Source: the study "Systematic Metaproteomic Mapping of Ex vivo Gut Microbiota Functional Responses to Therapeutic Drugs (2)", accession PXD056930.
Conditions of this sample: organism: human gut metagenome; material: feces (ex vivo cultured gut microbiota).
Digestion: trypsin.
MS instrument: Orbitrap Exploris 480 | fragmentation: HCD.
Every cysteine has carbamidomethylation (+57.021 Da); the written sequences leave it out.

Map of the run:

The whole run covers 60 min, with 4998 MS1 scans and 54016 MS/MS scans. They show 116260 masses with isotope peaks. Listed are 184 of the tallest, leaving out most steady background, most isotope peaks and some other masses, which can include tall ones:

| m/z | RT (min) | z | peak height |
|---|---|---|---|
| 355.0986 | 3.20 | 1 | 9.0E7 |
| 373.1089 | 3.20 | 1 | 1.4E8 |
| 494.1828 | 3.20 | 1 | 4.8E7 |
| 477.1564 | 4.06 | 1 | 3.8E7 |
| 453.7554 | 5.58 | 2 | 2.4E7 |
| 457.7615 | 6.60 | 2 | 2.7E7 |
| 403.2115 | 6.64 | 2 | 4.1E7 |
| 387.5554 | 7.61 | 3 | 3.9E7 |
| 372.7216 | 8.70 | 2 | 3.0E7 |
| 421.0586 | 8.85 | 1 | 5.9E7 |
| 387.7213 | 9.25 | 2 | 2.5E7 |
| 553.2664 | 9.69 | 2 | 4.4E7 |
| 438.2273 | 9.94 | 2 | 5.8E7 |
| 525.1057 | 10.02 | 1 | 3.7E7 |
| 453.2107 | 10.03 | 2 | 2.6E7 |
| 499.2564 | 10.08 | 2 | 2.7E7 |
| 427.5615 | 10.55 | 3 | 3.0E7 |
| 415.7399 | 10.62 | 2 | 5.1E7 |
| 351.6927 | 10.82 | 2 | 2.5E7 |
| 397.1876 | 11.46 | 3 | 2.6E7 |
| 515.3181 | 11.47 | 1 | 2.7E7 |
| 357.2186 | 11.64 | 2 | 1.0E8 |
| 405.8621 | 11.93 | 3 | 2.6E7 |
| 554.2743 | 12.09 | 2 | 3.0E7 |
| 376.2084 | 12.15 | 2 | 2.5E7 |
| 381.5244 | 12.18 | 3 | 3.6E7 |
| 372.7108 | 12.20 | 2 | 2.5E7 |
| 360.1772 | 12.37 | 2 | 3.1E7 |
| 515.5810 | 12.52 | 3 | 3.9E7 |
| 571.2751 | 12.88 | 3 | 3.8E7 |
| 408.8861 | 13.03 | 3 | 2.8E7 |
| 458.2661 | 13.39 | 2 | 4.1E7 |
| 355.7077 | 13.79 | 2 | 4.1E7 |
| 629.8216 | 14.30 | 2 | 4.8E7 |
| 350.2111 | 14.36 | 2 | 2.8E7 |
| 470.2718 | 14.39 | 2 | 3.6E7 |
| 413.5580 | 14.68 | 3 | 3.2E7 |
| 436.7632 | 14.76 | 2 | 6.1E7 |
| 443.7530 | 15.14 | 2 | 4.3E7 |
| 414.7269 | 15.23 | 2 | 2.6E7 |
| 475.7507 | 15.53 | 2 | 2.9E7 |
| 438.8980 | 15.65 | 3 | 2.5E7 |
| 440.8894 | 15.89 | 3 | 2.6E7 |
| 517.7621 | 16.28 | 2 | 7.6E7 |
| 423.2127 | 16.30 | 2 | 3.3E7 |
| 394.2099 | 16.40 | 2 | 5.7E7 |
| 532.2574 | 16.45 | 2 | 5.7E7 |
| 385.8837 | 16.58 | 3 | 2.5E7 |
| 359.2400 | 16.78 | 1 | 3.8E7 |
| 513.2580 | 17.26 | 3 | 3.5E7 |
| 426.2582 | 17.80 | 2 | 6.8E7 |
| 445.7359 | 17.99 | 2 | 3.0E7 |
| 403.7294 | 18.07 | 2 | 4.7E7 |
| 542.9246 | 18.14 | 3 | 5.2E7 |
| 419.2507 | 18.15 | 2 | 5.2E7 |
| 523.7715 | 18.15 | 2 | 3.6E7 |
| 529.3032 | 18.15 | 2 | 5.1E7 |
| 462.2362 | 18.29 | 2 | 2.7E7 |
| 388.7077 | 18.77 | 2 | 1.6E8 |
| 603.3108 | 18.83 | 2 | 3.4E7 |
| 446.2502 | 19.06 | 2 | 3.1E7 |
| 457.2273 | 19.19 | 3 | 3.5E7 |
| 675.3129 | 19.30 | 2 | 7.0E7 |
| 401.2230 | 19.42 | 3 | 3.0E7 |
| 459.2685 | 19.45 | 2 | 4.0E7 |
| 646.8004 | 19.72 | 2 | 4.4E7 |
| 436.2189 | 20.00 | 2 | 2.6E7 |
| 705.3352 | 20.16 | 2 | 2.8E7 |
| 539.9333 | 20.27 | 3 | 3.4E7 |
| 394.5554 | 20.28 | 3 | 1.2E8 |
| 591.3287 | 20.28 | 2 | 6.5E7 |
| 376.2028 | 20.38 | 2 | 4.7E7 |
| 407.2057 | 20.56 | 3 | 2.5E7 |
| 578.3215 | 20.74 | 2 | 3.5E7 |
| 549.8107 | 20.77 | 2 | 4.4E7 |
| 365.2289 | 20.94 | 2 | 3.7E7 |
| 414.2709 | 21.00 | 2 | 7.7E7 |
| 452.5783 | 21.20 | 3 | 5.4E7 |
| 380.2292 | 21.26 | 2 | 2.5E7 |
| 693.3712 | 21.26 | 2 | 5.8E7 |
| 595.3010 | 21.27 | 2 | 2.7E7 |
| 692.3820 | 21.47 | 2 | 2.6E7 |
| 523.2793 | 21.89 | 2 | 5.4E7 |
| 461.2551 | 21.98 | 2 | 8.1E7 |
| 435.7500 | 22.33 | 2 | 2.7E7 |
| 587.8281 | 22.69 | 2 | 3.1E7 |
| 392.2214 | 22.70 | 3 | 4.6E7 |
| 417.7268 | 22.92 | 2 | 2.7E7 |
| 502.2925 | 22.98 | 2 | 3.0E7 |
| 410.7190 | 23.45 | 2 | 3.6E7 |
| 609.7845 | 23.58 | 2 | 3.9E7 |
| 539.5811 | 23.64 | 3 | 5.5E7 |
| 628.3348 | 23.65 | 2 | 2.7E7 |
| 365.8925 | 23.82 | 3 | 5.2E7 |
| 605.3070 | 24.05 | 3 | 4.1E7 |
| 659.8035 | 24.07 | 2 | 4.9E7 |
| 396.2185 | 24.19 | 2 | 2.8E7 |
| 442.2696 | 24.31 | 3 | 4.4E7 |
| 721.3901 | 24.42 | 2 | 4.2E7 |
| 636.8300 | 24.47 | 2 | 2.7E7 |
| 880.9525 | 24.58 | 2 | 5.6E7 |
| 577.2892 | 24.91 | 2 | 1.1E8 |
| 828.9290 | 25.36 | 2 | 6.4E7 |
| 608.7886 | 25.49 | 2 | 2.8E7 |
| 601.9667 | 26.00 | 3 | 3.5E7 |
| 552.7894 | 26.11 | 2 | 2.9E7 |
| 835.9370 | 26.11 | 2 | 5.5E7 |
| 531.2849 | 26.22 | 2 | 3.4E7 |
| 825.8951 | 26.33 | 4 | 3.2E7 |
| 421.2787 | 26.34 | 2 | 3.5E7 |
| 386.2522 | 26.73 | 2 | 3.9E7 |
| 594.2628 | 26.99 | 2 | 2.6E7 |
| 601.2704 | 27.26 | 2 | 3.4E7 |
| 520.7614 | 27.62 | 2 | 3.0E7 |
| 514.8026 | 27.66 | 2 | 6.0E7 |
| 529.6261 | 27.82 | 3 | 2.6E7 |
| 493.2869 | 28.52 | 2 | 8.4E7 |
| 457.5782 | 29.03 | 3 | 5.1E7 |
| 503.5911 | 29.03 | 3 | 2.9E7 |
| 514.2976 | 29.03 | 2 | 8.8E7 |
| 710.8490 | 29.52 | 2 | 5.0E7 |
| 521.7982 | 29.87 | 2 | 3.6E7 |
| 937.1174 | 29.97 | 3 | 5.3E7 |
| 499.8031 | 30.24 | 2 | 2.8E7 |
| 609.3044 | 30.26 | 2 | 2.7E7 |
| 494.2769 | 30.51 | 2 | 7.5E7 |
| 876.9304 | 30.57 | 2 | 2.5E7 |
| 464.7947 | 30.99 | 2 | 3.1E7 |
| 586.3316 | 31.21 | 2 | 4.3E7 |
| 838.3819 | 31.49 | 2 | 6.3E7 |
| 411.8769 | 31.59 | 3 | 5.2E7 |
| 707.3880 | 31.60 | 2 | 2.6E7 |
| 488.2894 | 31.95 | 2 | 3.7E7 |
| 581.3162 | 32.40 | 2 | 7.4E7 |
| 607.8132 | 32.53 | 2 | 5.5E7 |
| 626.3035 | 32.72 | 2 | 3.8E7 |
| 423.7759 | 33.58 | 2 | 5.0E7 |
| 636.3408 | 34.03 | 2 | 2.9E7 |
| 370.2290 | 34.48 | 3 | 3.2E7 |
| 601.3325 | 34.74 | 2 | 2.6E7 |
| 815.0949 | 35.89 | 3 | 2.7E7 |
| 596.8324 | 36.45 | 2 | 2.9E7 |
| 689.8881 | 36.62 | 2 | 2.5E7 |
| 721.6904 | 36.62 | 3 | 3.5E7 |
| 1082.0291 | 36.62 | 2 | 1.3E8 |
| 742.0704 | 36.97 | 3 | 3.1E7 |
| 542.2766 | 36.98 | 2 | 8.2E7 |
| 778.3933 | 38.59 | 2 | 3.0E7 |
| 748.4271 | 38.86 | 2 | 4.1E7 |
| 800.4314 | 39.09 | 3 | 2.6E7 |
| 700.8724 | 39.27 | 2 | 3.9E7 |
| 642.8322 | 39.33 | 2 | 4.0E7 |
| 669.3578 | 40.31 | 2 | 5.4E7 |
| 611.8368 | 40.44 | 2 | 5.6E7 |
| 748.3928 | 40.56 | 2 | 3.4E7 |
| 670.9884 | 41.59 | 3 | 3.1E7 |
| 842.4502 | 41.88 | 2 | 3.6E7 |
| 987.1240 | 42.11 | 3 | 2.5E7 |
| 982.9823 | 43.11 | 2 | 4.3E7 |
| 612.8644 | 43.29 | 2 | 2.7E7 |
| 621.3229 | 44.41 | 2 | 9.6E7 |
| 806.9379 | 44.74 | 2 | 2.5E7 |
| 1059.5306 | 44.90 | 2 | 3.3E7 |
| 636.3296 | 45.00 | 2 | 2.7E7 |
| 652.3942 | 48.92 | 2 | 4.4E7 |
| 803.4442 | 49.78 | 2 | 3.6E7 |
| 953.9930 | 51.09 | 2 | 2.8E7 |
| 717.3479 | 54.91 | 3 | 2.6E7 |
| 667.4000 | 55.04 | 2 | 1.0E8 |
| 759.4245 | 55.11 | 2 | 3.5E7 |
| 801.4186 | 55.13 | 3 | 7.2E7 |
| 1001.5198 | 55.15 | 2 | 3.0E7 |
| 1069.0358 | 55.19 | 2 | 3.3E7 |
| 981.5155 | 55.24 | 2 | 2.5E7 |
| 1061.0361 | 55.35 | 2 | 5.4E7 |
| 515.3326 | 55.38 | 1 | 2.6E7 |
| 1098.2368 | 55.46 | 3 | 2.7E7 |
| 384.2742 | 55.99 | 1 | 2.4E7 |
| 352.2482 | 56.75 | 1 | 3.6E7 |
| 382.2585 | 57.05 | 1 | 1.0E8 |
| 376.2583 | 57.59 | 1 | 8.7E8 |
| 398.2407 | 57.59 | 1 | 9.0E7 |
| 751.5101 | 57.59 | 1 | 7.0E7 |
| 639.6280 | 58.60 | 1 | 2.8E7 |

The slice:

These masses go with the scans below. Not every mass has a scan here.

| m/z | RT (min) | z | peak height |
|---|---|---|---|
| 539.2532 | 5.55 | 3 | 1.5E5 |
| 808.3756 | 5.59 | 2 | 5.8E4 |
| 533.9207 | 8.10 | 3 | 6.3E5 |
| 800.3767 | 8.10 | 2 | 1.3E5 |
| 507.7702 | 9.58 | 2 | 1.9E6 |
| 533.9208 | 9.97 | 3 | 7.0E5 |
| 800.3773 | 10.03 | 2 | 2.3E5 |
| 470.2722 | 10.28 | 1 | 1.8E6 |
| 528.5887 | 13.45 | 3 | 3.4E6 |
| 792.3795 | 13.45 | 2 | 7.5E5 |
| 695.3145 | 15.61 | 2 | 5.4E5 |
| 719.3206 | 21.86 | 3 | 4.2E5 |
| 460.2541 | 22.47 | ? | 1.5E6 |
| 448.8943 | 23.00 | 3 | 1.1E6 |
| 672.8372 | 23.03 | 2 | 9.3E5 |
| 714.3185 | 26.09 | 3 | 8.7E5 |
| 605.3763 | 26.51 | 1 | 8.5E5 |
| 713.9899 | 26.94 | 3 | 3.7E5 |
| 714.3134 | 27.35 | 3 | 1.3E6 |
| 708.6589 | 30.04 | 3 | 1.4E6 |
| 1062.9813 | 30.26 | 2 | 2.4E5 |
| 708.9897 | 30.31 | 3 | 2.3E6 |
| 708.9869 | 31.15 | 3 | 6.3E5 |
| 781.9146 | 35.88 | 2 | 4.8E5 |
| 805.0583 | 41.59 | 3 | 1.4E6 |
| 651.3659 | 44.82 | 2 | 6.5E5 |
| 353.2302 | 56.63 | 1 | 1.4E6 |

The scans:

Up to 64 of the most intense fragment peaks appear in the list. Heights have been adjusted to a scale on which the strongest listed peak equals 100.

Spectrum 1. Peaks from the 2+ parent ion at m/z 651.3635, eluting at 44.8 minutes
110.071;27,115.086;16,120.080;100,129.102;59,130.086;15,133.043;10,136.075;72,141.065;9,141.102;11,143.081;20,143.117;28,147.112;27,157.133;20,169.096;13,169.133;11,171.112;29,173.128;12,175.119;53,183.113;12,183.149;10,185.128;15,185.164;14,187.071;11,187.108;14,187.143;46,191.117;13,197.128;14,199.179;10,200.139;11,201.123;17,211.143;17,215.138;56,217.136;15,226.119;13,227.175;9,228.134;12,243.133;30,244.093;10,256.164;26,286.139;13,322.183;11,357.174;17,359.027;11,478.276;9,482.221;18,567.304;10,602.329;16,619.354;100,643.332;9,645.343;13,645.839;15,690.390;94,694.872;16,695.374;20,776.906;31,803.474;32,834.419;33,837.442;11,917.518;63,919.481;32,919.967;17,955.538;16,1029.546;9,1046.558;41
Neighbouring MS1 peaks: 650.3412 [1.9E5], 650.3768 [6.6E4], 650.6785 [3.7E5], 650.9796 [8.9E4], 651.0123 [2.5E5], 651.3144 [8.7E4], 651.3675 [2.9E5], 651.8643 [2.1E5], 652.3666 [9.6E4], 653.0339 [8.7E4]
Fragment assignments: 175.12: y1, 322.18: y2, 619.35: y5, 690.39: y6, 803.47: y7, 917.52: y8, 1046.56: y9, 143.08: b2, 256.16: b3, 602.33: y5-NH3, 482.22: b5-NH3, 115.09: a2, 357.17: internal LEN, 120.08: Imm-F
Proposed peptide: AALENLAPSIFR
Probability: 0.99

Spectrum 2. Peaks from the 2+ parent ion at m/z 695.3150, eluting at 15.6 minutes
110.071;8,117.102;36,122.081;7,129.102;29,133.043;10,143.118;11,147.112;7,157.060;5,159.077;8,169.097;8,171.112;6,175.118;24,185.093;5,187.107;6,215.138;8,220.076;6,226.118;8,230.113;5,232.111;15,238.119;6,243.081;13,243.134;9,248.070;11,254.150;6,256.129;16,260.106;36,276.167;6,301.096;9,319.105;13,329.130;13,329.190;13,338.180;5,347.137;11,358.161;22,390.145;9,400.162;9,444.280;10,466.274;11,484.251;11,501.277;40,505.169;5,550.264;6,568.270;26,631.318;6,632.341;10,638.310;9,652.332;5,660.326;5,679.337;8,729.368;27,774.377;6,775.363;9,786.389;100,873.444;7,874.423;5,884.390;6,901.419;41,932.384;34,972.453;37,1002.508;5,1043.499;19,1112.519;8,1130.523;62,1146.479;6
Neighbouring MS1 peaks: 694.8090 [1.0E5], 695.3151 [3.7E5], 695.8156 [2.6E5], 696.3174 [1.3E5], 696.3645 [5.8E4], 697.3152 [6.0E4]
Fragment assignments: 175.12: y1, 276.17: y2, 501.28: y4, 729.37: y6, 786.39: y7, 901.42: y8, 972.45: y9, 1043.50: y10, 1130.52: y11, 260.11: b2, 347.14: b3, 484.25: y4-NH3, 884.39: y8-NH3, 1112.52: y11-H2O, 329.13: b3-H2O, 400.16: b4-H2O, 232.11: a2, 159.08: internal SA, 220.08: internal CS-CO, 226.12: internal PQ, 230.11: internal QT, 248.07: internal CS, 301.10: internal CSA-H2O, 319.11: internal CSA, 390.15: internal CSAA, 133.04: Imm-C(cam)
Proposed peptide: VCSAADGPMPQTR
Probability: 0.99

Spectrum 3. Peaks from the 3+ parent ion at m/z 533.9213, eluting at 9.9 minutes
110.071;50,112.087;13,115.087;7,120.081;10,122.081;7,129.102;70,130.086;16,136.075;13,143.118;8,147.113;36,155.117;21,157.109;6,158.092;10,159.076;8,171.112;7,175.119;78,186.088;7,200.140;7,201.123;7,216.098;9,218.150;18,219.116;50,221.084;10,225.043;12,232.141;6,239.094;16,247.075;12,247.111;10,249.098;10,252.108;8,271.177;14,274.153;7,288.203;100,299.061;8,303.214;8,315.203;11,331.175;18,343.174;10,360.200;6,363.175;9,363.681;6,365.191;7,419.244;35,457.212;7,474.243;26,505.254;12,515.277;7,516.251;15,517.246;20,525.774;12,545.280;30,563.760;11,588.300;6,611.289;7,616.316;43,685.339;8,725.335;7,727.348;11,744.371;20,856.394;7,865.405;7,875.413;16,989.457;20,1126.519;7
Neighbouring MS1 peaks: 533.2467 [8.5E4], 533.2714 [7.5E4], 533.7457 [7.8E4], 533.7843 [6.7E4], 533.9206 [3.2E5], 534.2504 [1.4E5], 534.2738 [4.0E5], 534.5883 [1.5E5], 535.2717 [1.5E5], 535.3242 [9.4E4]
Fragment assignments: 175.12: y1, 360.20: y3, 545.28: y5, 616.32: y6, 744.37: y7, 875.41: y8, 989.46: y9, 247.11: b2, 474.24: b4, 611.29: b5, 725.34: b6, 363.18: b6++, 856.39: b7, 1126.52: b10, 563.76: b10++, 157.11: y1-H2O, 158.09: y1-NH3, 343.17: y3-NH3, 727.35: y7-NH3, 457.21: b4-NH3, 219.12: a2, 186.09: internal AN, 252.11: internal HN, 365.19: internal VQH, 110.07: Imm-H, 112.09: Imm-R-NH3
Proposed peptide: M(ox)VVQHNMQAANANR
Probability: 0.99

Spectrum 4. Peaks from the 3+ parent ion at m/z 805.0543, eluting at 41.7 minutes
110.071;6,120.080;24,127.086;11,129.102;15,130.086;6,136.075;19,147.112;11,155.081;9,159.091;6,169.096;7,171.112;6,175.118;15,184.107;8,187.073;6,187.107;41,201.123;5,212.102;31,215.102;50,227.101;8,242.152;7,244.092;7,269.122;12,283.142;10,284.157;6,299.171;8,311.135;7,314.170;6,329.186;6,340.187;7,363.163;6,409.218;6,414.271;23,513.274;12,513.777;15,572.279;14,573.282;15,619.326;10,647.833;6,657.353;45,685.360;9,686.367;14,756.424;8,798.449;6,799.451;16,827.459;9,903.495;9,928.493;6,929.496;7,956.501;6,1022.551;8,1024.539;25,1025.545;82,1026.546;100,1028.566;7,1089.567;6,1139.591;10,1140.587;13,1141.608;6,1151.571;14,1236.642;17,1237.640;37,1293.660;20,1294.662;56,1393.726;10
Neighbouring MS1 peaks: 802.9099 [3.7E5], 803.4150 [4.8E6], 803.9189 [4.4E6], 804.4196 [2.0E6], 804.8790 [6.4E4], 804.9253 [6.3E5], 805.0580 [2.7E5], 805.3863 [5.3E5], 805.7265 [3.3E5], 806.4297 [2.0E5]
Fragment assignments: 147.11: y1, 657.35: y6, 329.19: y6++, 756.42: y7, 827.46: y8, 956.50: y9, 311.14: b2, 129.10: y1-H2O, 130.09: y1-NH3, 283.14: a2, 120.08: Imm-F, 136.08: Imm-Y
Proposed peptide: FYTEVLGLSCTGEEAVPEQGVK
Probability: 0.90

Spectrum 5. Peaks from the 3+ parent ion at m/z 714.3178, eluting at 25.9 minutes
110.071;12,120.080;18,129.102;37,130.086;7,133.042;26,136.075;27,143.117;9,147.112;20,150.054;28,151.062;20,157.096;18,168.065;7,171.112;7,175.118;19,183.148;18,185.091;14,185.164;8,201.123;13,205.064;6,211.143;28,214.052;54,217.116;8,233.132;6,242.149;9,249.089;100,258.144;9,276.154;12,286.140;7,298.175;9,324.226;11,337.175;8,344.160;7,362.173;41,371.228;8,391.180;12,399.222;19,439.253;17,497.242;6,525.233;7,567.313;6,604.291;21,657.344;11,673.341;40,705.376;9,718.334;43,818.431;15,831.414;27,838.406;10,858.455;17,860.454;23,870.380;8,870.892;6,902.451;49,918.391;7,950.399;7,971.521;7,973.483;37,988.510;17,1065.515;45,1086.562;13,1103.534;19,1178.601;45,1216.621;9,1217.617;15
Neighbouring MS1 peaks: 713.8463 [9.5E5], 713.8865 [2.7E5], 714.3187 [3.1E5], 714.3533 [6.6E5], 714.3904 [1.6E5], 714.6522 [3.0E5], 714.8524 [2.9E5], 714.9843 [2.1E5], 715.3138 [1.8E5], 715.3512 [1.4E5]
Fragment assignments: 175.12: y1, 673.34: y6, 337.18: y6++, 858.46: y8, 973.48: y9, 1086.56: y10, 1217.62: y11, 870.38: y16++, 950.40: y17++, 242.15: b3, 133.04: Imm-C(cam)
Proposed peptide: AGICGSCAM(ox)MIN(deam)GKPGLACR
Probability: 0.80
Alternatives: AGICGSCAMM(ox)IN(deam)GKPGLACR 0.10

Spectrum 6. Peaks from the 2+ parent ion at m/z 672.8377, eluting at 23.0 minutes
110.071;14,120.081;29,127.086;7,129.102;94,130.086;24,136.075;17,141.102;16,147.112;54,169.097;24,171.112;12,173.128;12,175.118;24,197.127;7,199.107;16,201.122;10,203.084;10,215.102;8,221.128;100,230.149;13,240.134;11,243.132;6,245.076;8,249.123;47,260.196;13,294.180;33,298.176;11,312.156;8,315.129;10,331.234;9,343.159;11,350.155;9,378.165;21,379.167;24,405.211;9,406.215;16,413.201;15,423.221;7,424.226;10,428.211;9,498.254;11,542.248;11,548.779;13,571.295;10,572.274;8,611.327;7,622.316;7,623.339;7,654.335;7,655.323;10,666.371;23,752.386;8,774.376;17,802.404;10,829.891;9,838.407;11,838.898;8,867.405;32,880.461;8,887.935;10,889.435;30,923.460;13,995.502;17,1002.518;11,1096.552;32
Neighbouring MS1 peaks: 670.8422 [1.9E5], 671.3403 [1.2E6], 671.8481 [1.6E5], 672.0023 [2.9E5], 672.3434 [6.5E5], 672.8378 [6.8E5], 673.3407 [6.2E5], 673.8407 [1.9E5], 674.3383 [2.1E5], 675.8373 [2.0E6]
Fragment assignments: 147.11: y1, 260.20: y2, 331.23: y3, 623.34: y5, 752.39: y6, 867.41: y7, 995.50: y8, 498.25: y8++, 1096.55: y9, 548.78: y9++, 622.32: y10++, 249.12: b2, 129.10: y1-H2O, 130.09: y1-NH3, 221.13: a2, 120.08: Imm-F, 136.08: Imm-Y
Proposed peptide: TFTKDEYEALK
Probability: 0.99

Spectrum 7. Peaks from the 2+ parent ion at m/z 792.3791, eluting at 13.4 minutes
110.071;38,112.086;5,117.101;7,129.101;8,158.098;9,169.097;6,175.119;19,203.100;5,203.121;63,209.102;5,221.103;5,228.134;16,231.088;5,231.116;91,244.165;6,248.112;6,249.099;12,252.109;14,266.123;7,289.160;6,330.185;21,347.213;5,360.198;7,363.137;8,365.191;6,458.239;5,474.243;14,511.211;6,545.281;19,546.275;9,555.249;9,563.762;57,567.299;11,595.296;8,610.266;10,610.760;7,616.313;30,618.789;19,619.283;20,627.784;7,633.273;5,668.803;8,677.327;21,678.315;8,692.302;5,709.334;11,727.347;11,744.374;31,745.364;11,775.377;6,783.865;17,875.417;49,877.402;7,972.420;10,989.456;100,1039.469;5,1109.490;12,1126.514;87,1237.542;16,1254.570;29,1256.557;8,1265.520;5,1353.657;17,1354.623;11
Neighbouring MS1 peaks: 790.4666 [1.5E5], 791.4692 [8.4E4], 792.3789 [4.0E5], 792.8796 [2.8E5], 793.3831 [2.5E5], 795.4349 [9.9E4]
Compared with scan 3, this peptide measures about 16.00 Da lighter. Recurring here: that scan's y1, y3, y5, y6, y7, y8 and y9. Moved by the same mass: that scan's b2 to 231.12, b4 to 458.24, b5 to 595.30, b6 to 709.33.
Fragment assignments: 175.12: y1, 289.16: y2, 360.20: y3, 474.24: y4, 545.28: y5, 616.31: y6, 744.37: y7, 875.42: y8, 989.46: y9, 1126.51: y10, 563.76: y10++, 1254.57: y11, 627.78: y11++, 1353.66: y12, 677.33: y12++, 231.12: b2, 330.19: b3, 458.24: b4, 595.30: b5, 709.33: b6, 1039.47: b9, 727.35: y7-NH3, 972.42: y9-NH3, 1109.49: y10-NH3, 555.25: y10-NH3++, 1237.54: y11-NH3, 619.28: y11-NH3++, 668.80: y12-NH3++, 203.12: a2, 783.87: prec-NH3++, 228.13: internal VQ, 252.11: internal HN, 266.12: internal QH, 365.19: internal VQH, 511.21: internal QHNM, 110.07: Imm-H, 112.09: Imm-R-NH3
Proposed peptide: MVVQHNMQAANANR
Probability: 0.99

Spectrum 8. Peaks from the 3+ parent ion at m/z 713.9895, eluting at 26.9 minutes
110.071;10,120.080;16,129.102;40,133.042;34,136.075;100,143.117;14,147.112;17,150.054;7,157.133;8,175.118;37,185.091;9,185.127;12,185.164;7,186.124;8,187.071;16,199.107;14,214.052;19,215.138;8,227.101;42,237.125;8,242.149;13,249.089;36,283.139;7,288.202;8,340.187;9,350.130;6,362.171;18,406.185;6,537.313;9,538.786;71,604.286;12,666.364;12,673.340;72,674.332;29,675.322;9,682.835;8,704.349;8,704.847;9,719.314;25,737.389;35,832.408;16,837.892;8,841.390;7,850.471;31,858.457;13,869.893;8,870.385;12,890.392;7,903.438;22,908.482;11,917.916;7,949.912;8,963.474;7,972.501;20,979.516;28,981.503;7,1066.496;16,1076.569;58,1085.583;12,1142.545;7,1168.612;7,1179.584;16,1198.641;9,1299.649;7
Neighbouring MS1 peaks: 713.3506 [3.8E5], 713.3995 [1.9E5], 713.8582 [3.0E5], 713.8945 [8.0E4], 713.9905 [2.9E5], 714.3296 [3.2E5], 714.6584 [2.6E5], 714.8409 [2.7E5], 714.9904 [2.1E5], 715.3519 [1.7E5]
Fragment assignments: 175.12: y1, 406.19: y3, 673.34: y6, 858.46: y8, 972.50: y9, 1085.58: y10, 869.89: y16++, 949.91: y17++, 242.15: b3, 837.89: y16-CH4SO++, 133.04: Imm-C(cam)
Proposed peptide: AGICGSCAMM(ox)INGKPGLACR
Probability: 0.60
Alternatives: AGICGSCAM(ox)MINGKPGLACR 0.30
Likely also present: EGYPEIAEAYKR [z=2] - 187.07: b2, 537.31: y4, 737.39: y6, 850.47: y7, 979.52: y8, 1076.57: y9

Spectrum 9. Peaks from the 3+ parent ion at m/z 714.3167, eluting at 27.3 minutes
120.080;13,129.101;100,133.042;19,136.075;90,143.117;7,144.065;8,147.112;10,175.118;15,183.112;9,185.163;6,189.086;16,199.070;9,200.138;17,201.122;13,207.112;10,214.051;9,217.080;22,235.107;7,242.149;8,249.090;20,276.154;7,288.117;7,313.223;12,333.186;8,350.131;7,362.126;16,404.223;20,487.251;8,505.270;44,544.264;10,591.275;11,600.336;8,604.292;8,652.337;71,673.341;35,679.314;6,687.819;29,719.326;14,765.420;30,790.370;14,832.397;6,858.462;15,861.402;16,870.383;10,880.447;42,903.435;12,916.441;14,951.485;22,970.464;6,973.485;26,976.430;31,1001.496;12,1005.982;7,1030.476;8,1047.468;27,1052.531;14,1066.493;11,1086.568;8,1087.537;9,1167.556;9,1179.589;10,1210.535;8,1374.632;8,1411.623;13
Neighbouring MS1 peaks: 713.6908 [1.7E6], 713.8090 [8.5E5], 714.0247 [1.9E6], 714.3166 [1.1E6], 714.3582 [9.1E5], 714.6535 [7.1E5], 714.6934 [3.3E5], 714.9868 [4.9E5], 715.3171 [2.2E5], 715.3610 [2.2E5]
Fragment assignments: 175.12: y1, 673.34: y6, 858.46: y8, 973.49: y9, 487.25: y9++, 1086.57: y10, 870.38: y16++, 242.15: b3, 133.04: Imm-C(cam)
Proposed peptide: AGICGSCAMM(ox)IN(deam)GKPGLACR
Probability: 0.50
Alternatives: AGICGSCAM(ox)MIN(deam)GKPGLACR 0.40

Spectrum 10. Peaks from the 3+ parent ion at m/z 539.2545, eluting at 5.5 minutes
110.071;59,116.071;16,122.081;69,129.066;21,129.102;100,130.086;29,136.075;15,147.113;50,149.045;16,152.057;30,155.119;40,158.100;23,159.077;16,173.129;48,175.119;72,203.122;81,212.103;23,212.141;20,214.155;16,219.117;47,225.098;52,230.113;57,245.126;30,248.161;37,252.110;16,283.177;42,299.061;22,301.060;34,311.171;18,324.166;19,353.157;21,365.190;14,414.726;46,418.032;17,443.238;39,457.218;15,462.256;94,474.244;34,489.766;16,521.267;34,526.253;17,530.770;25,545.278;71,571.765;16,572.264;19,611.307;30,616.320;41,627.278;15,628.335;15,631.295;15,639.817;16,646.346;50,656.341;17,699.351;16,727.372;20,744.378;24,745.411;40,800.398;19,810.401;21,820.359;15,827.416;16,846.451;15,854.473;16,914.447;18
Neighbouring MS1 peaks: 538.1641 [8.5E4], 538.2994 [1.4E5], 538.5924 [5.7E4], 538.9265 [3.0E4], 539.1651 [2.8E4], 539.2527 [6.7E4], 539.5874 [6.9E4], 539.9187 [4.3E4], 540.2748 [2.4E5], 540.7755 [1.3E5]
Compared with scan 3, this peptide measures about 16.00 Da heavier. The peaks in common include that scan's b4, y1, y5, y6 and y7. Moved by the same mass, divided by the ion's charge: that scan's b10++ to 571.77.
Fragment assignments: 175.12: y1, 545.28: y5, 616.32: y6, 744.38: y7, 474.24: b4, 611.31: b5, 571.77: b10++, 827.42: y8-CH4SO, 627.28: y11-NH3++, 457.22: b4-NH3, 219.12: a2, 110.07: Imm-H, 572.26: b10++ isotope
Proposed peptide: M(ox)VVQHNM(ox)QAANANR
Probability: 0.99

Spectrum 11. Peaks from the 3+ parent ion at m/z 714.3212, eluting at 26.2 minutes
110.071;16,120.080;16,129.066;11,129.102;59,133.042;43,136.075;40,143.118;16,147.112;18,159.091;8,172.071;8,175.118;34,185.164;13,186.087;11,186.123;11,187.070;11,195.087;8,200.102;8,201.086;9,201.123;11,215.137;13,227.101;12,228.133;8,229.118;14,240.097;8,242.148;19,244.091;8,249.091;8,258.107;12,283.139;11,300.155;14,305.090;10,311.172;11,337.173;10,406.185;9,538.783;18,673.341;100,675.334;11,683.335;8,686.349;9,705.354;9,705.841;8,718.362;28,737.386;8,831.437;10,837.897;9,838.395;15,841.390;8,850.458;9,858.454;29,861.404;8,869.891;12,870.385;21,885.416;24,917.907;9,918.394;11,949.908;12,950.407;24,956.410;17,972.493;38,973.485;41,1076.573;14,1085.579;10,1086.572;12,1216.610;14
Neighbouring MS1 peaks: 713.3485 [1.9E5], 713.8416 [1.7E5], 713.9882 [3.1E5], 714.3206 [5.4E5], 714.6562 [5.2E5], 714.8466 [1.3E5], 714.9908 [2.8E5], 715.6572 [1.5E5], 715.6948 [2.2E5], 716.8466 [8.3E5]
Fragment assignments: 175.12: y1, 406.19: y3, 673.34: y6, 337.17: y6++, 858.45: y8, 972.49: y9, 1085.58: y10, 1216.61: y11, 841.39: y15++, 869.89: y16++, 949.91: y17++, 129.07: b2, 242.15: b3, 195.09: y3-NH3++, 837.90: y16-CH4SO++, 917.91: y17-CH4SO++, 305.09: internal CGS, 133.04: Imm-C(cam), 838.40: y16-CH4SO++ isotope, 870.39: y16++ isotope, 950.41: y17++ isotope
Proposed peptide: AGICGSCAM(ox)MINGKPGLACR at M+1
Probability: 0.40
Alternatives: AGICGSCAMM(ox)IN(deam)GKPGLACR 0.20; AGICGSCAM(ox)MIN(deam)GKPGLACR 0.20; other 0.20

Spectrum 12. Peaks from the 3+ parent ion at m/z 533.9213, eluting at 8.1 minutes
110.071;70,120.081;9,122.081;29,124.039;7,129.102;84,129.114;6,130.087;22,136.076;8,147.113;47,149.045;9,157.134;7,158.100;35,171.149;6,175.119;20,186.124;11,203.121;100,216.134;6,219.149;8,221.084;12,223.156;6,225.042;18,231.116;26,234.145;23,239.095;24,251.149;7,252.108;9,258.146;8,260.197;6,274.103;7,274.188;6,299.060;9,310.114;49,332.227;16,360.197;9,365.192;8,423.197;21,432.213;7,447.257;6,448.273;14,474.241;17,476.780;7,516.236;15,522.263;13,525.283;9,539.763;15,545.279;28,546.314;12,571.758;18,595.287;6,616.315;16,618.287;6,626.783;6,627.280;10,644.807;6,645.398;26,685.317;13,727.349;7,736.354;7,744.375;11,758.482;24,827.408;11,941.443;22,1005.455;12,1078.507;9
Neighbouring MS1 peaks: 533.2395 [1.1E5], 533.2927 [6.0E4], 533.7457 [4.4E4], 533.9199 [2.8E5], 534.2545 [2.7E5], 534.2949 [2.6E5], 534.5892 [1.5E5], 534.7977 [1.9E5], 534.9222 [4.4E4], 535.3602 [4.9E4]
The same precursor as scan 3, but 2 min earlier. A modification may sit on another residue here, which would move the fragments between the two sites. Shared peaks include scan 3's y1, y3, y5, y6 and y7.
Fragment assignments: 175.12: y1, 360.20: y3, 474.24: y4, 545.28: y5, 616.32: y6, 744.38: y7, 1005.46: y9, 571.76: y10++, 685.32: y12++, 231.12: b2, 727.35: y7-NH3, 827.41: y8-CH4SO, 1078.51: y10-CH4SO, 539.76: y10-CH4SO++, 627.28: y11-NH3++, 203.12: a2, 365.19: internal VQH, 110.07: Imm-H, 129.11: Imm-R
Proposed peptide: MVVQHNM(ox)QAANANR
Probability: 0.99

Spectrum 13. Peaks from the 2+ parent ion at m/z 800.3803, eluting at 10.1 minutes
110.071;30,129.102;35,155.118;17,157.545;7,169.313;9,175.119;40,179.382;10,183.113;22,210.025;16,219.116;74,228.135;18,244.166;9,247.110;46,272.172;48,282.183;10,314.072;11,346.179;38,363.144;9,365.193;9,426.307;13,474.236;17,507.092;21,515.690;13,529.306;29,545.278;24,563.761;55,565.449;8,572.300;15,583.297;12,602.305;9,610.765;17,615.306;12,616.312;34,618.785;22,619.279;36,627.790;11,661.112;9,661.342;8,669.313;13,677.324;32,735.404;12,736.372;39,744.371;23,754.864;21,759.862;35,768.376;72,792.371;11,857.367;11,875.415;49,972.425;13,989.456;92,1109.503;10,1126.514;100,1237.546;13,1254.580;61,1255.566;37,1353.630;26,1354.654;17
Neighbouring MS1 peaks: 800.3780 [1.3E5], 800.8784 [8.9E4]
Same neutral mass as scan 3, at another charge and at about the same time. Shared peaks include that scan's b10, b10++, y1, y5, y6, y7, y8 and y9.
Fragment assignments: 175.12: y1, 545.28: y5, 616.31: y6, 744.37: y7, 875.42: y8, 989.46: y9, 1254.58: y11, 627.79: y11++, 1353.63: y12, 677.32: y12++, 247.11: b2, 346.18: b3, 474.24: b4, 1126.51: b10, 563.76: b10++, 972.43: y9-NH3, 1237.55: y11-NH3, 619.28: y11-NH3++, 183.11: b2-CH4SO, 282.18: b3-CH4SO, 661.34: b6-CH4SO, 219.12: a2, 768.38: prec-CH4SO++, 228.14: internal VQ, 365.19: internal VQH, 110.07: Imm-H
Proposed peptide: M(ox)VVQHNMQAANANR
Probability: 0.99

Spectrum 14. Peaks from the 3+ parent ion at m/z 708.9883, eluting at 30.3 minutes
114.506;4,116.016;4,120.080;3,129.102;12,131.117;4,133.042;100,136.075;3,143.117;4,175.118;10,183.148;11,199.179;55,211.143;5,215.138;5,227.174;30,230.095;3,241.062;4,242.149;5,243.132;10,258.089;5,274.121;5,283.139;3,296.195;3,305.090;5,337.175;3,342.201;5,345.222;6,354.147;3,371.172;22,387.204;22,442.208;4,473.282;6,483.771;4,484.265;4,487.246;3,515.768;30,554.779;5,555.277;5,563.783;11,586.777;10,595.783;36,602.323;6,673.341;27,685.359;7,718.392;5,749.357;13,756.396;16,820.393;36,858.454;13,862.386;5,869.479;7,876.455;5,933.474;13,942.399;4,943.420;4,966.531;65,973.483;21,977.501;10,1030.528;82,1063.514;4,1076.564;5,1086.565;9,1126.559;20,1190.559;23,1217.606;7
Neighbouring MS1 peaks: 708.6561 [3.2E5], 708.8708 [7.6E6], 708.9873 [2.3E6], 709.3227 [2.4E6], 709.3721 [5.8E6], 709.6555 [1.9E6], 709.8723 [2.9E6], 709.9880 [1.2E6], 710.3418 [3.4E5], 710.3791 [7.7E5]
Fragment assignments: 175.12: y1, 673.34: y6, 337.18: y6++, 858.45: y8, 973.48: y9, 487.25: y9++, 1086.57: y10, 1217.61: y11, 862.39: y16++, 942.40: y17++, 242.15: b3, 133.04: Imm-C(cam)
Proposed peptide: AGICGSCAMMIN(deam)GKPGLACR
Probability: 0.90

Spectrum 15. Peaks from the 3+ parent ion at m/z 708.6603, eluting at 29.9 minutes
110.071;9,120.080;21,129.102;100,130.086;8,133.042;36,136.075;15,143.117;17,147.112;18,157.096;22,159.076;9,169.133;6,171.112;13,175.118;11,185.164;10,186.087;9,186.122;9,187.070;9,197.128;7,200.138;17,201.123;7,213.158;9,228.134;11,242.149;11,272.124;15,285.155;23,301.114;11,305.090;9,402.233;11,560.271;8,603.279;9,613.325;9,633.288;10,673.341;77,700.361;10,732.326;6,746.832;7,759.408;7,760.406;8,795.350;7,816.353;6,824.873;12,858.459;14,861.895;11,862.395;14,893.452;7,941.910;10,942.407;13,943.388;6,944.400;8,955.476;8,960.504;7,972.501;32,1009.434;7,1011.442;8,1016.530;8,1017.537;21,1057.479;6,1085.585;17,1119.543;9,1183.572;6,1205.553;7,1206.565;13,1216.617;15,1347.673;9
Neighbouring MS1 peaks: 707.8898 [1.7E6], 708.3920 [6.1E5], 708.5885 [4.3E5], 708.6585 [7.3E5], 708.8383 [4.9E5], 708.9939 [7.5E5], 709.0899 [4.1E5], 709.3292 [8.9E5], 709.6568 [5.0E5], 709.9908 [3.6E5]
Relative to scan 14, the neutral mass is about 0.98 Da lighter. Recurring here: scan 14's b3, y1, y6 and y8. Moved by the same mass, divided by the ion's charge: scan 14's y9 to 972.50, y10 to 1085.59, y11 to 1216.62, y16++ to 861.90, y17++ to 941.91.
Fragment assignments: 175.12: y1, 673.34: y6, 858.46: y8, 972.50: y9, 1085.59: y10, 1216.62: y11, 1347.67: y12, 861.90: y16++, 941.91: y17++, 242.15: b3, 955.48: y9-NH3, 824.87: y15-NH3++, 285.16: internal ING, 305.09: internal CGS, 133.04: Imm-C(cam), 862.40: y16++ isotope, 942.41: y17++ isotope
Proposed peptide: AGICGSCAMMINGKPGLACR
Probability: 0.90

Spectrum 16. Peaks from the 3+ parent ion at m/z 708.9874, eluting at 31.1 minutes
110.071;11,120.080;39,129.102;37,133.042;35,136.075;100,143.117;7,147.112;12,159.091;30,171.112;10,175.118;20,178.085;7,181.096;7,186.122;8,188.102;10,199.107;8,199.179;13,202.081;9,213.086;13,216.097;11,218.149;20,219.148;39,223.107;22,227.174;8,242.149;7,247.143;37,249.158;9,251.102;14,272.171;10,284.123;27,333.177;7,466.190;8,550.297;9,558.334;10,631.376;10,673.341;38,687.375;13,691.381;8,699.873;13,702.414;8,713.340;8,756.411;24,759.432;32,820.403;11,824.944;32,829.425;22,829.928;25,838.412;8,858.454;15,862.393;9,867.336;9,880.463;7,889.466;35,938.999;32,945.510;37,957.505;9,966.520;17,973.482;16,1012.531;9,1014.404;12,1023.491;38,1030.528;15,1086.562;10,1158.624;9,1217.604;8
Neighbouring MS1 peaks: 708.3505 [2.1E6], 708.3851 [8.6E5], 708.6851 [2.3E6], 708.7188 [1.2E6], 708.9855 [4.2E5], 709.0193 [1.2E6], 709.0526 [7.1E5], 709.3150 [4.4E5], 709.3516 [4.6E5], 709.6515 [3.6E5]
The same precursor as scan 14. Recurring here: scan 14's b3, y1, y6, y8, y9, y10, y11 and y16++.
Fragment assignments: 175.12: y1, 673.34: y6, 858.45: y8, 973.48: y9, 1086.56: y10, 1217.60: y11, 862.39: y16++, 242.15: b3, 133.04: Imm-C(cam)
Proposed peptide: AGICGSCAMMIN(deam)GKPGLACR
Probability: 0.90

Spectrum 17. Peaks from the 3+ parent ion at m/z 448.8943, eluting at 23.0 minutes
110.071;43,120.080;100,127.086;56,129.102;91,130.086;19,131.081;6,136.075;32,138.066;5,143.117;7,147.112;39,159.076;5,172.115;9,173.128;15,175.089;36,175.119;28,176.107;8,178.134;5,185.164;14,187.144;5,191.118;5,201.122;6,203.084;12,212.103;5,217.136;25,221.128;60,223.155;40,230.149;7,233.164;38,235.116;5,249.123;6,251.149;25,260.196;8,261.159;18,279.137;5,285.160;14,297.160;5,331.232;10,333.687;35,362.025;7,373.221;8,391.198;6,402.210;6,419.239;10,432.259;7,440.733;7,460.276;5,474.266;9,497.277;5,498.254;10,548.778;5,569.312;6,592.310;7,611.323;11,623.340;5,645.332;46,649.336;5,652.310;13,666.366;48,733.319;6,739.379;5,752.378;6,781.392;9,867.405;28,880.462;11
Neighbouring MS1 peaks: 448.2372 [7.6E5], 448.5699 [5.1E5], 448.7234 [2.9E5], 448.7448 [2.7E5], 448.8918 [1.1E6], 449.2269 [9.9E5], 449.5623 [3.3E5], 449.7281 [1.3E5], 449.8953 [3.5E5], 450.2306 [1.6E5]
Same neutral mass as scan 6, at another charge and at about the same time. Recurring here: that scan's y1, y2, y3, y5, y6, y7, y8++ and y9++.
Fragment assignments: 147.11: y1, 260.20: y2, 331.23: y3, 460.28: y4, 623.34: y5, 752.38: y6, 867.41: y7, 498.25: y8++, 548.78: y9++, 249.12: b2, 129.10: y1-H2O, 130.09: y1-NH3, 221.13: a2, 120.08: Imm-F, 136.08: Imm-Y
Proposed peptide: TFTKDEYEALK
Probability: 0.99
Likely also present: AMFIVDPHKER [z=3] - 175.12: y1, 203.08: b2, 569.31: y4, 666.37: y5, 781.39: y6, 880.46: y7

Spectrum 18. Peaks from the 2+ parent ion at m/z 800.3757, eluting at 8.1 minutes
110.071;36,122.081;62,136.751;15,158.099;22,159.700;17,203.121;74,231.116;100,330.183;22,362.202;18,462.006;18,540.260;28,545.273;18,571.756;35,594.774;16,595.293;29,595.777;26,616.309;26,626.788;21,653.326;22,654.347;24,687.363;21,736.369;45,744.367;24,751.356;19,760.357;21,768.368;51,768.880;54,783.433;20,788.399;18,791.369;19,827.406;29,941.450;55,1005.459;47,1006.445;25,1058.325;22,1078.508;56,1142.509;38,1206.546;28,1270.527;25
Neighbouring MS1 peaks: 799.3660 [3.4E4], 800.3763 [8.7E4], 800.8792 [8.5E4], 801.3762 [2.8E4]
Same neutral mass as scan 3, at another charge, but 2 min earlier. A modification may sit on another residue here, which would move the fragments between the two sites. Shared peaks include scan 3's y5, y6 and y7.
Fragment assignments: 545.27: y5, 616.31: y6, 744.37: y7, 1005.46: y9, 1142.51: y10, 571.76: y10++, 231.12: b2, 330.18: b3, 595.29: b5, 827.41: y8-CH4SO, 941.45: y9-CH4SO, 1078.51: y10-CH4SO, 203.12: a2, 768.37: prec-CH4SO++, 791.37: prec-H2O++, 110.07: Imm-H
Proposed peptide: MVVQHNM(ox)QAANANR
Probability: 0.99

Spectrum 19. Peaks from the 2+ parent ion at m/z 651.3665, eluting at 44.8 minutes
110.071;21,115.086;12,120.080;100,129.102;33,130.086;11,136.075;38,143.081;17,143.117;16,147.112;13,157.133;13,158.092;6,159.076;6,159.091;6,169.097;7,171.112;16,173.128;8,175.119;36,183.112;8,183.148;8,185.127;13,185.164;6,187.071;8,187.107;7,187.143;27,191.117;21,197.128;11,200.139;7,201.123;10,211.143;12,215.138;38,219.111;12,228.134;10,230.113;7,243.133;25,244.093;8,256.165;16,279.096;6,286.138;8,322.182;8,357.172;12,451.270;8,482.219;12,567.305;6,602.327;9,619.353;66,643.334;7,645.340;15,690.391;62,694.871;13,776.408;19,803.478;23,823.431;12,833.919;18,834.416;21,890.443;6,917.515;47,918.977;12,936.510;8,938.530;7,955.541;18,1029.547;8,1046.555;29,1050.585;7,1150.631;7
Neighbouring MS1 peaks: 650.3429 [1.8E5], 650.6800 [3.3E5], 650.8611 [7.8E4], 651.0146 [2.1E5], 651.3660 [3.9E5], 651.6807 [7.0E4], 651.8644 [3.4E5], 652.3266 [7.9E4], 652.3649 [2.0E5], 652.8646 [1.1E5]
The same precursor as scan 1 and at about the same time. The peaks in common include scan 1's b3, y1, y2, y5, y6, y7, y8 and y9.
Fragment assignments: 175.12: y1, 322.18: y2, 619.35: y5, 690.39: y6, 803.48: y7, 917.52: y8, 1046.56: y9, 143.08: b2, 256.17: b3, 158.09: y1-NH3, 602.33: y5-NH3, 482.22: b5-NH3, 115.09: a2, 157.13: internal AL-CO, 169.10: internal AP, 173.13: internal SI-CO, 183.11: internal SI-H2O, 185.13: internal AL, 200.14: internal NL-CO, 201.12: internal SI, 215.14: internal LE-CO, 228.13: internal NL, 243.13: internal LE, 244.09: internal EN, 357.17: internal LEN, 120.08: Imm-F
Proposed peptide: AALENLAPSIFR
Probability: 0.99

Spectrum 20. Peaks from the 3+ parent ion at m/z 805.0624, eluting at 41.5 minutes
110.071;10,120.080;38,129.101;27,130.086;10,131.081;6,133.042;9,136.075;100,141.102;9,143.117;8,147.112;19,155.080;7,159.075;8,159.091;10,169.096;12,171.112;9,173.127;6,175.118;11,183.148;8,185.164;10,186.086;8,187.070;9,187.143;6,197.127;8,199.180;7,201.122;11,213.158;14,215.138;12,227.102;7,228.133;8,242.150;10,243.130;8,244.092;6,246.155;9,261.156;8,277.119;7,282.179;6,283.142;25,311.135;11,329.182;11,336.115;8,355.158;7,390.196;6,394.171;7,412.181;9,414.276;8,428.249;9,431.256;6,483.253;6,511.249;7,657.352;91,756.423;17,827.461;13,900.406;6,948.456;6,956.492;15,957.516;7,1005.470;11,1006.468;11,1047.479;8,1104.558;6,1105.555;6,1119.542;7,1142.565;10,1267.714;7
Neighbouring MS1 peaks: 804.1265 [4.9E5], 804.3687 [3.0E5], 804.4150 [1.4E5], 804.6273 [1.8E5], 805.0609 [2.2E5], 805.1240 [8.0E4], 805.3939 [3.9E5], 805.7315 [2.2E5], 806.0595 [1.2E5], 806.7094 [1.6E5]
Same precursor as scan 4 and at about the same time. Recurring here: scan 4's b2, y1, y6, y6++, y7, y8 and y9.
Fragment assignments: 147.11: y1, 431.26: y4, 657.35: y6, 329.18: y6++, 756.42: y7, 827.46: y8, 956.49: y9, 1142.57: y11, 311.14: b2, 412.18: b3, 129.10: y1-H2O, 130.09: y1-NH3, 394.17: b3-H2O, 283.14: a2, 131.08: internal TG-CO, 143.12: internal LG-CO, 159.08: internal TG, 171.11: internal LG, 173.13: internal LS-CO, 185.16: internal VL-CO, 186.09: internal QG, 187.07: internal GE, 197.13: internal VP, 201.12: internal LS, 213.16: internal VL, 227.10: internal PE, 355.16: internal PEQ, 511.25: internal PEQGV, 120.08: Imm-F, 133.04: Imm-C(cam), 136.08: Imm-Y
Proposed peptide: FYTEVLGLSCTGEEAVPEQGVK
Probability: 0.90

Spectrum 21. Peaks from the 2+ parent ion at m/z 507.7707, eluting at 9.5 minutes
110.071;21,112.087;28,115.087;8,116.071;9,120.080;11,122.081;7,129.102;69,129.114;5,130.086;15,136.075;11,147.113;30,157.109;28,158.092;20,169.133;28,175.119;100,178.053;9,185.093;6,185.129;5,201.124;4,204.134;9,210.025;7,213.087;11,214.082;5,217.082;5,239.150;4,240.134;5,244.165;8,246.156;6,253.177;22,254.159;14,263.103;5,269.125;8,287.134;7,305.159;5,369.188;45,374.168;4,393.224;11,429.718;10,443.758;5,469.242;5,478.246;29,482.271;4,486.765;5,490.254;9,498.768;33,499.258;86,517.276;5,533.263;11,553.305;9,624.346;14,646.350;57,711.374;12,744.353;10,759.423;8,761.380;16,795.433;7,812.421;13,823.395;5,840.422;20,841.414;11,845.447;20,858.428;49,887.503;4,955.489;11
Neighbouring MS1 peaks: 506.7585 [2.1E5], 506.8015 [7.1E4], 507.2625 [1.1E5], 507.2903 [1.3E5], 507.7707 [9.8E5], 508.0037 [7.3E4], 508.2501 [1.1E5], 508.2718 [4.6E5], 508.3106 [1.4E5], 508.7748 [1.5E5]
Fragment assignments: 175.12: y1, 533.26: y5, 646.35: y6, 761.38: y7, 858.43: y8, 429.72: y8++, 254.16: b2, 369.19: b3, 482.27: b4, 553.31: b5, 624.35: b6, 711.37: b7, 840.42: b8, 157.11: y1-H2O, 158.09: y1-NH3, 287.13: y2-NH3, 374.17: y3-NH3, 744.35: y7-NH3, 841.41: y8-NH3, 823.40: b8-NH3, 129.11: a1, 812.42: a8, 498.77: prec-H2O++, 499.26: prec-NH3++, 185.09: internal PD-CO, 185.13: internal IA, 213.09: internal PD, 217.08: internal SE, 112.09: Imm-R-NH3
Proposed peptide: RPDIAASER
Probability: 0.99

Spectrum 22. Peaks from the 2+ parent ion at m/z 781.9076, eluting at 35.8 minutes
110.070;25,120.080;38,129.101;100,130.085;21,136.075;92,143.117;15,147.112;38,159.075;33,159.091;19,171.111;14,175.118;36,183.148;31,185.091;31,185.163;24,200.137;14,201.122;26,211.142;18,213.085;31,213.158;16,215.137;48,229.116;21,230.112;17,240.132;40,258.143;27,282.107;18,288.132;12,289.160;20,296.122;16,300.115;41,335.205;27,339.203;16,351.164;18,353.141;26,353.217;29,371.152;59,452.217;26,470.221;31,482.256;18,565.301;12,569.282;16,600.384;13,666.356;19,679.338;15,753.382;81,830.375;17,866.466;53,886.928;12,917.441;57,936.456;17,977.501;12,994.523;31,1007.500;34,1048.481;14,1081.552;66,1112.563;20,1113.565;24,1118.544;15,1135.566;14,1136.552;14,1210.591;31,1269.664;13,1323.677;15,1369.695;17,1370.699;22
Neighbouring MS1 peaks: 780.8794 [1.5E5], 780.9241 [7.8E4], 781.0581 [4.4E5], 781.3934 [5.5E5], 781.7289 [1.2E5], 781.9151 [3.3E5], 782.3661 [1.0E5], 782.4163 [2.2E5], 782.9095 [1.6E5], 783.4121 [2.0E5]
Fragment assignments: 175.12: y1, 289.16: y3, 452.22: y4, 565.30: y5, 666.36: y6, 753.38: y7, 866.47: y8, 994.52: y9, 1081.55: y10, 1210.59: y11, 1323.68: y12, 240.13: b2, 353.22: b3, 482.26: b4, 569.28: b5, 977.50: y9-NH3, 335.21: b3-H2O, 679.34: b6-H2O, 1370.70: b13-H2O, 136.08: Imm-Y
Proposed peptide: (pyro)-QKLESQISTLYGGR
Probability: 0.90

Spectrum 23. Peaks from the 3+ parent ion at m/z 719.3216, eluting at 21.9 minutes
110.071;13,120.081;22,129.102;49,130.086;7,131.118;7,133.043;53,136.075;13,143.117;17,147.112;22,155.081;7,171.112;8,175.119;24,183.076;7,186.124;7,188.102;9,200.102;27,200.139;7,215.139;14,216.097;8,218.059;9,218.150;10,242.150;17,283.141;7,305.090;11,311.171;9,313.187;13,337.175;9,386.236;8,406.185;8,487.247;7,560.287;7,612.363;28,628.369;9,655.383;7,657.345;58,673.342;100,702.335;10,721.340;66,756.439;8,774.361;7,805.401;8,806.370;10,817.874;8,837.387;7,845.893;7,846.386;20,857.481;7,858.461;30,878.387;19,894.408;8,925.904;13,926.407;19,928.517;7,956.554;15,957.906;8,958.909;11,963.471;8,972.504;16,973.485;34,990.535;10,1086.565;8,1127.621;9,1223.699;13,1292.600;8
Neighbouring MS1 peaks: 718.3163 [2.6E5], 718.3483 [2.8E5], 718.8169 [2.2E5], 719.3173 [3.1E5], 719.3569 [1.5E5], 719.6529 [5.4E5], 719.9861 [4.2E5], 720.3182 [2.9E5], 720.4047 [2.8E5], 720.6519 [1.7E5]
Against scan 15, the neutral mass is about 31.98 Da heavier. The peaks in common include that scan's b3, y1, y6, y8 and y9. Shifted by that mass, divided by the ion's charge: that scan's y17++ to 957.91.
Fragment assignments: 175.12: y1, 406.19: y3, 673.34: y6, 337.18: y6++, 858.46: y8, 972.50: y9, 957.91: y17++, 242.15: b3, 925.90: y17-CH4SO++, 305.09: internal CGS, 133.04: Imm-C(cam), 926.41: y17-CH4SO++ isotope
Proposed peptide: AGICGSCAM(ox)M(ox)INGKPGLACR
Probability: 0.90

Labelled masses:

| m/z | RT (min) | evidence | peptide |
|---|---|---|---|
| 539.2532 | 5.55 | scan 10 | M(ox)VVQHNM(ox)QAANANR |
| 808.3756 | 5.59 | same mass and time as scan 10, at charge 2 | M(ox)VVQHNM(ox)QAANANR |
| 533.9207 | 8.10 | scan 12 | MVVQHNM(ox)QAANANR |
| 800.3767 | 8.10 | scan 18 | MVVQHNM(ox)QAANANR |
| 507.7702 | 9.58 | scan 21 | RPDIAASER |
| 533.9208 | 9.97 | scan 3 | M(ox)VVQHNMQAANANR |
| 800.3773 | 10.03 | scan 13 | M(ox)VVQHNMQAANANR |
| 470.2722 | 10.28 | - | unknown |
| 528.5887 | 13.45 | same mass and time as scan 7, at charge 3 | MVVQHNMQAANANR |
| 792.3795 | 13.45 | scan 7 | MVVQHNMQAANANR |
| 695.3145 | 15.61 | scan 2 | VCSAADGPMPQTR |
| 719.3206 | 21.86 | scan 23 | AGICGSCAM(ox)M(ox)INGKPGLACR |
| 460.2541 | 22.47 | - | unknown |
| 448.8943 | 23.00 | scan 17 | TFTKDEYEALK |
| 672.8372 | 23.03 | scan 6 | TFTKDEYEALK |
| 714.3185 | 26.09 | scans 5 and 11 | AGICGSCAM(ox)MIN(deam)GKPGLACR (site uncertain) |
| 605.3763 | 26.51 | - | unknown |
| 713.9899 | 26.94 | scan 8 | AGICGSCAMM(ox)INGKPGLACR (site uncertain) |
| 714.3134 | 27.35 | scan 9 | AGICGSCAMM(ox)IN(deam)GKPGLACR (site uncertain) |
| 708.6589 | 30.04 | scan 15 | AGICGSCAMMINGKPGLACR |
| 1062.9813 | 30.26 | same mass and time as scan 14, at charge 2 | AGICGSCAMMIN(deam)GKPGLACR |
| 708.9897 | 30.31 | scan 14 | AGICGSCAMMIN(deam)GKPGLACR |
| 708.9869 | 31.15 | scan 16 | AGICGSCAMMIN(deam)GKPGLACR |
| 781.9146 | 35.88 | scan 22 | (pyro)-QKLESQISTLYGGR |
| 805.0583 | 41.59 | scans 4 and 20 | FYTEVLGLSCTGEEAVPEQGVK |
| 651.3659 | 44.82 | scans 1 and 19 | AALENLAPSIFR |
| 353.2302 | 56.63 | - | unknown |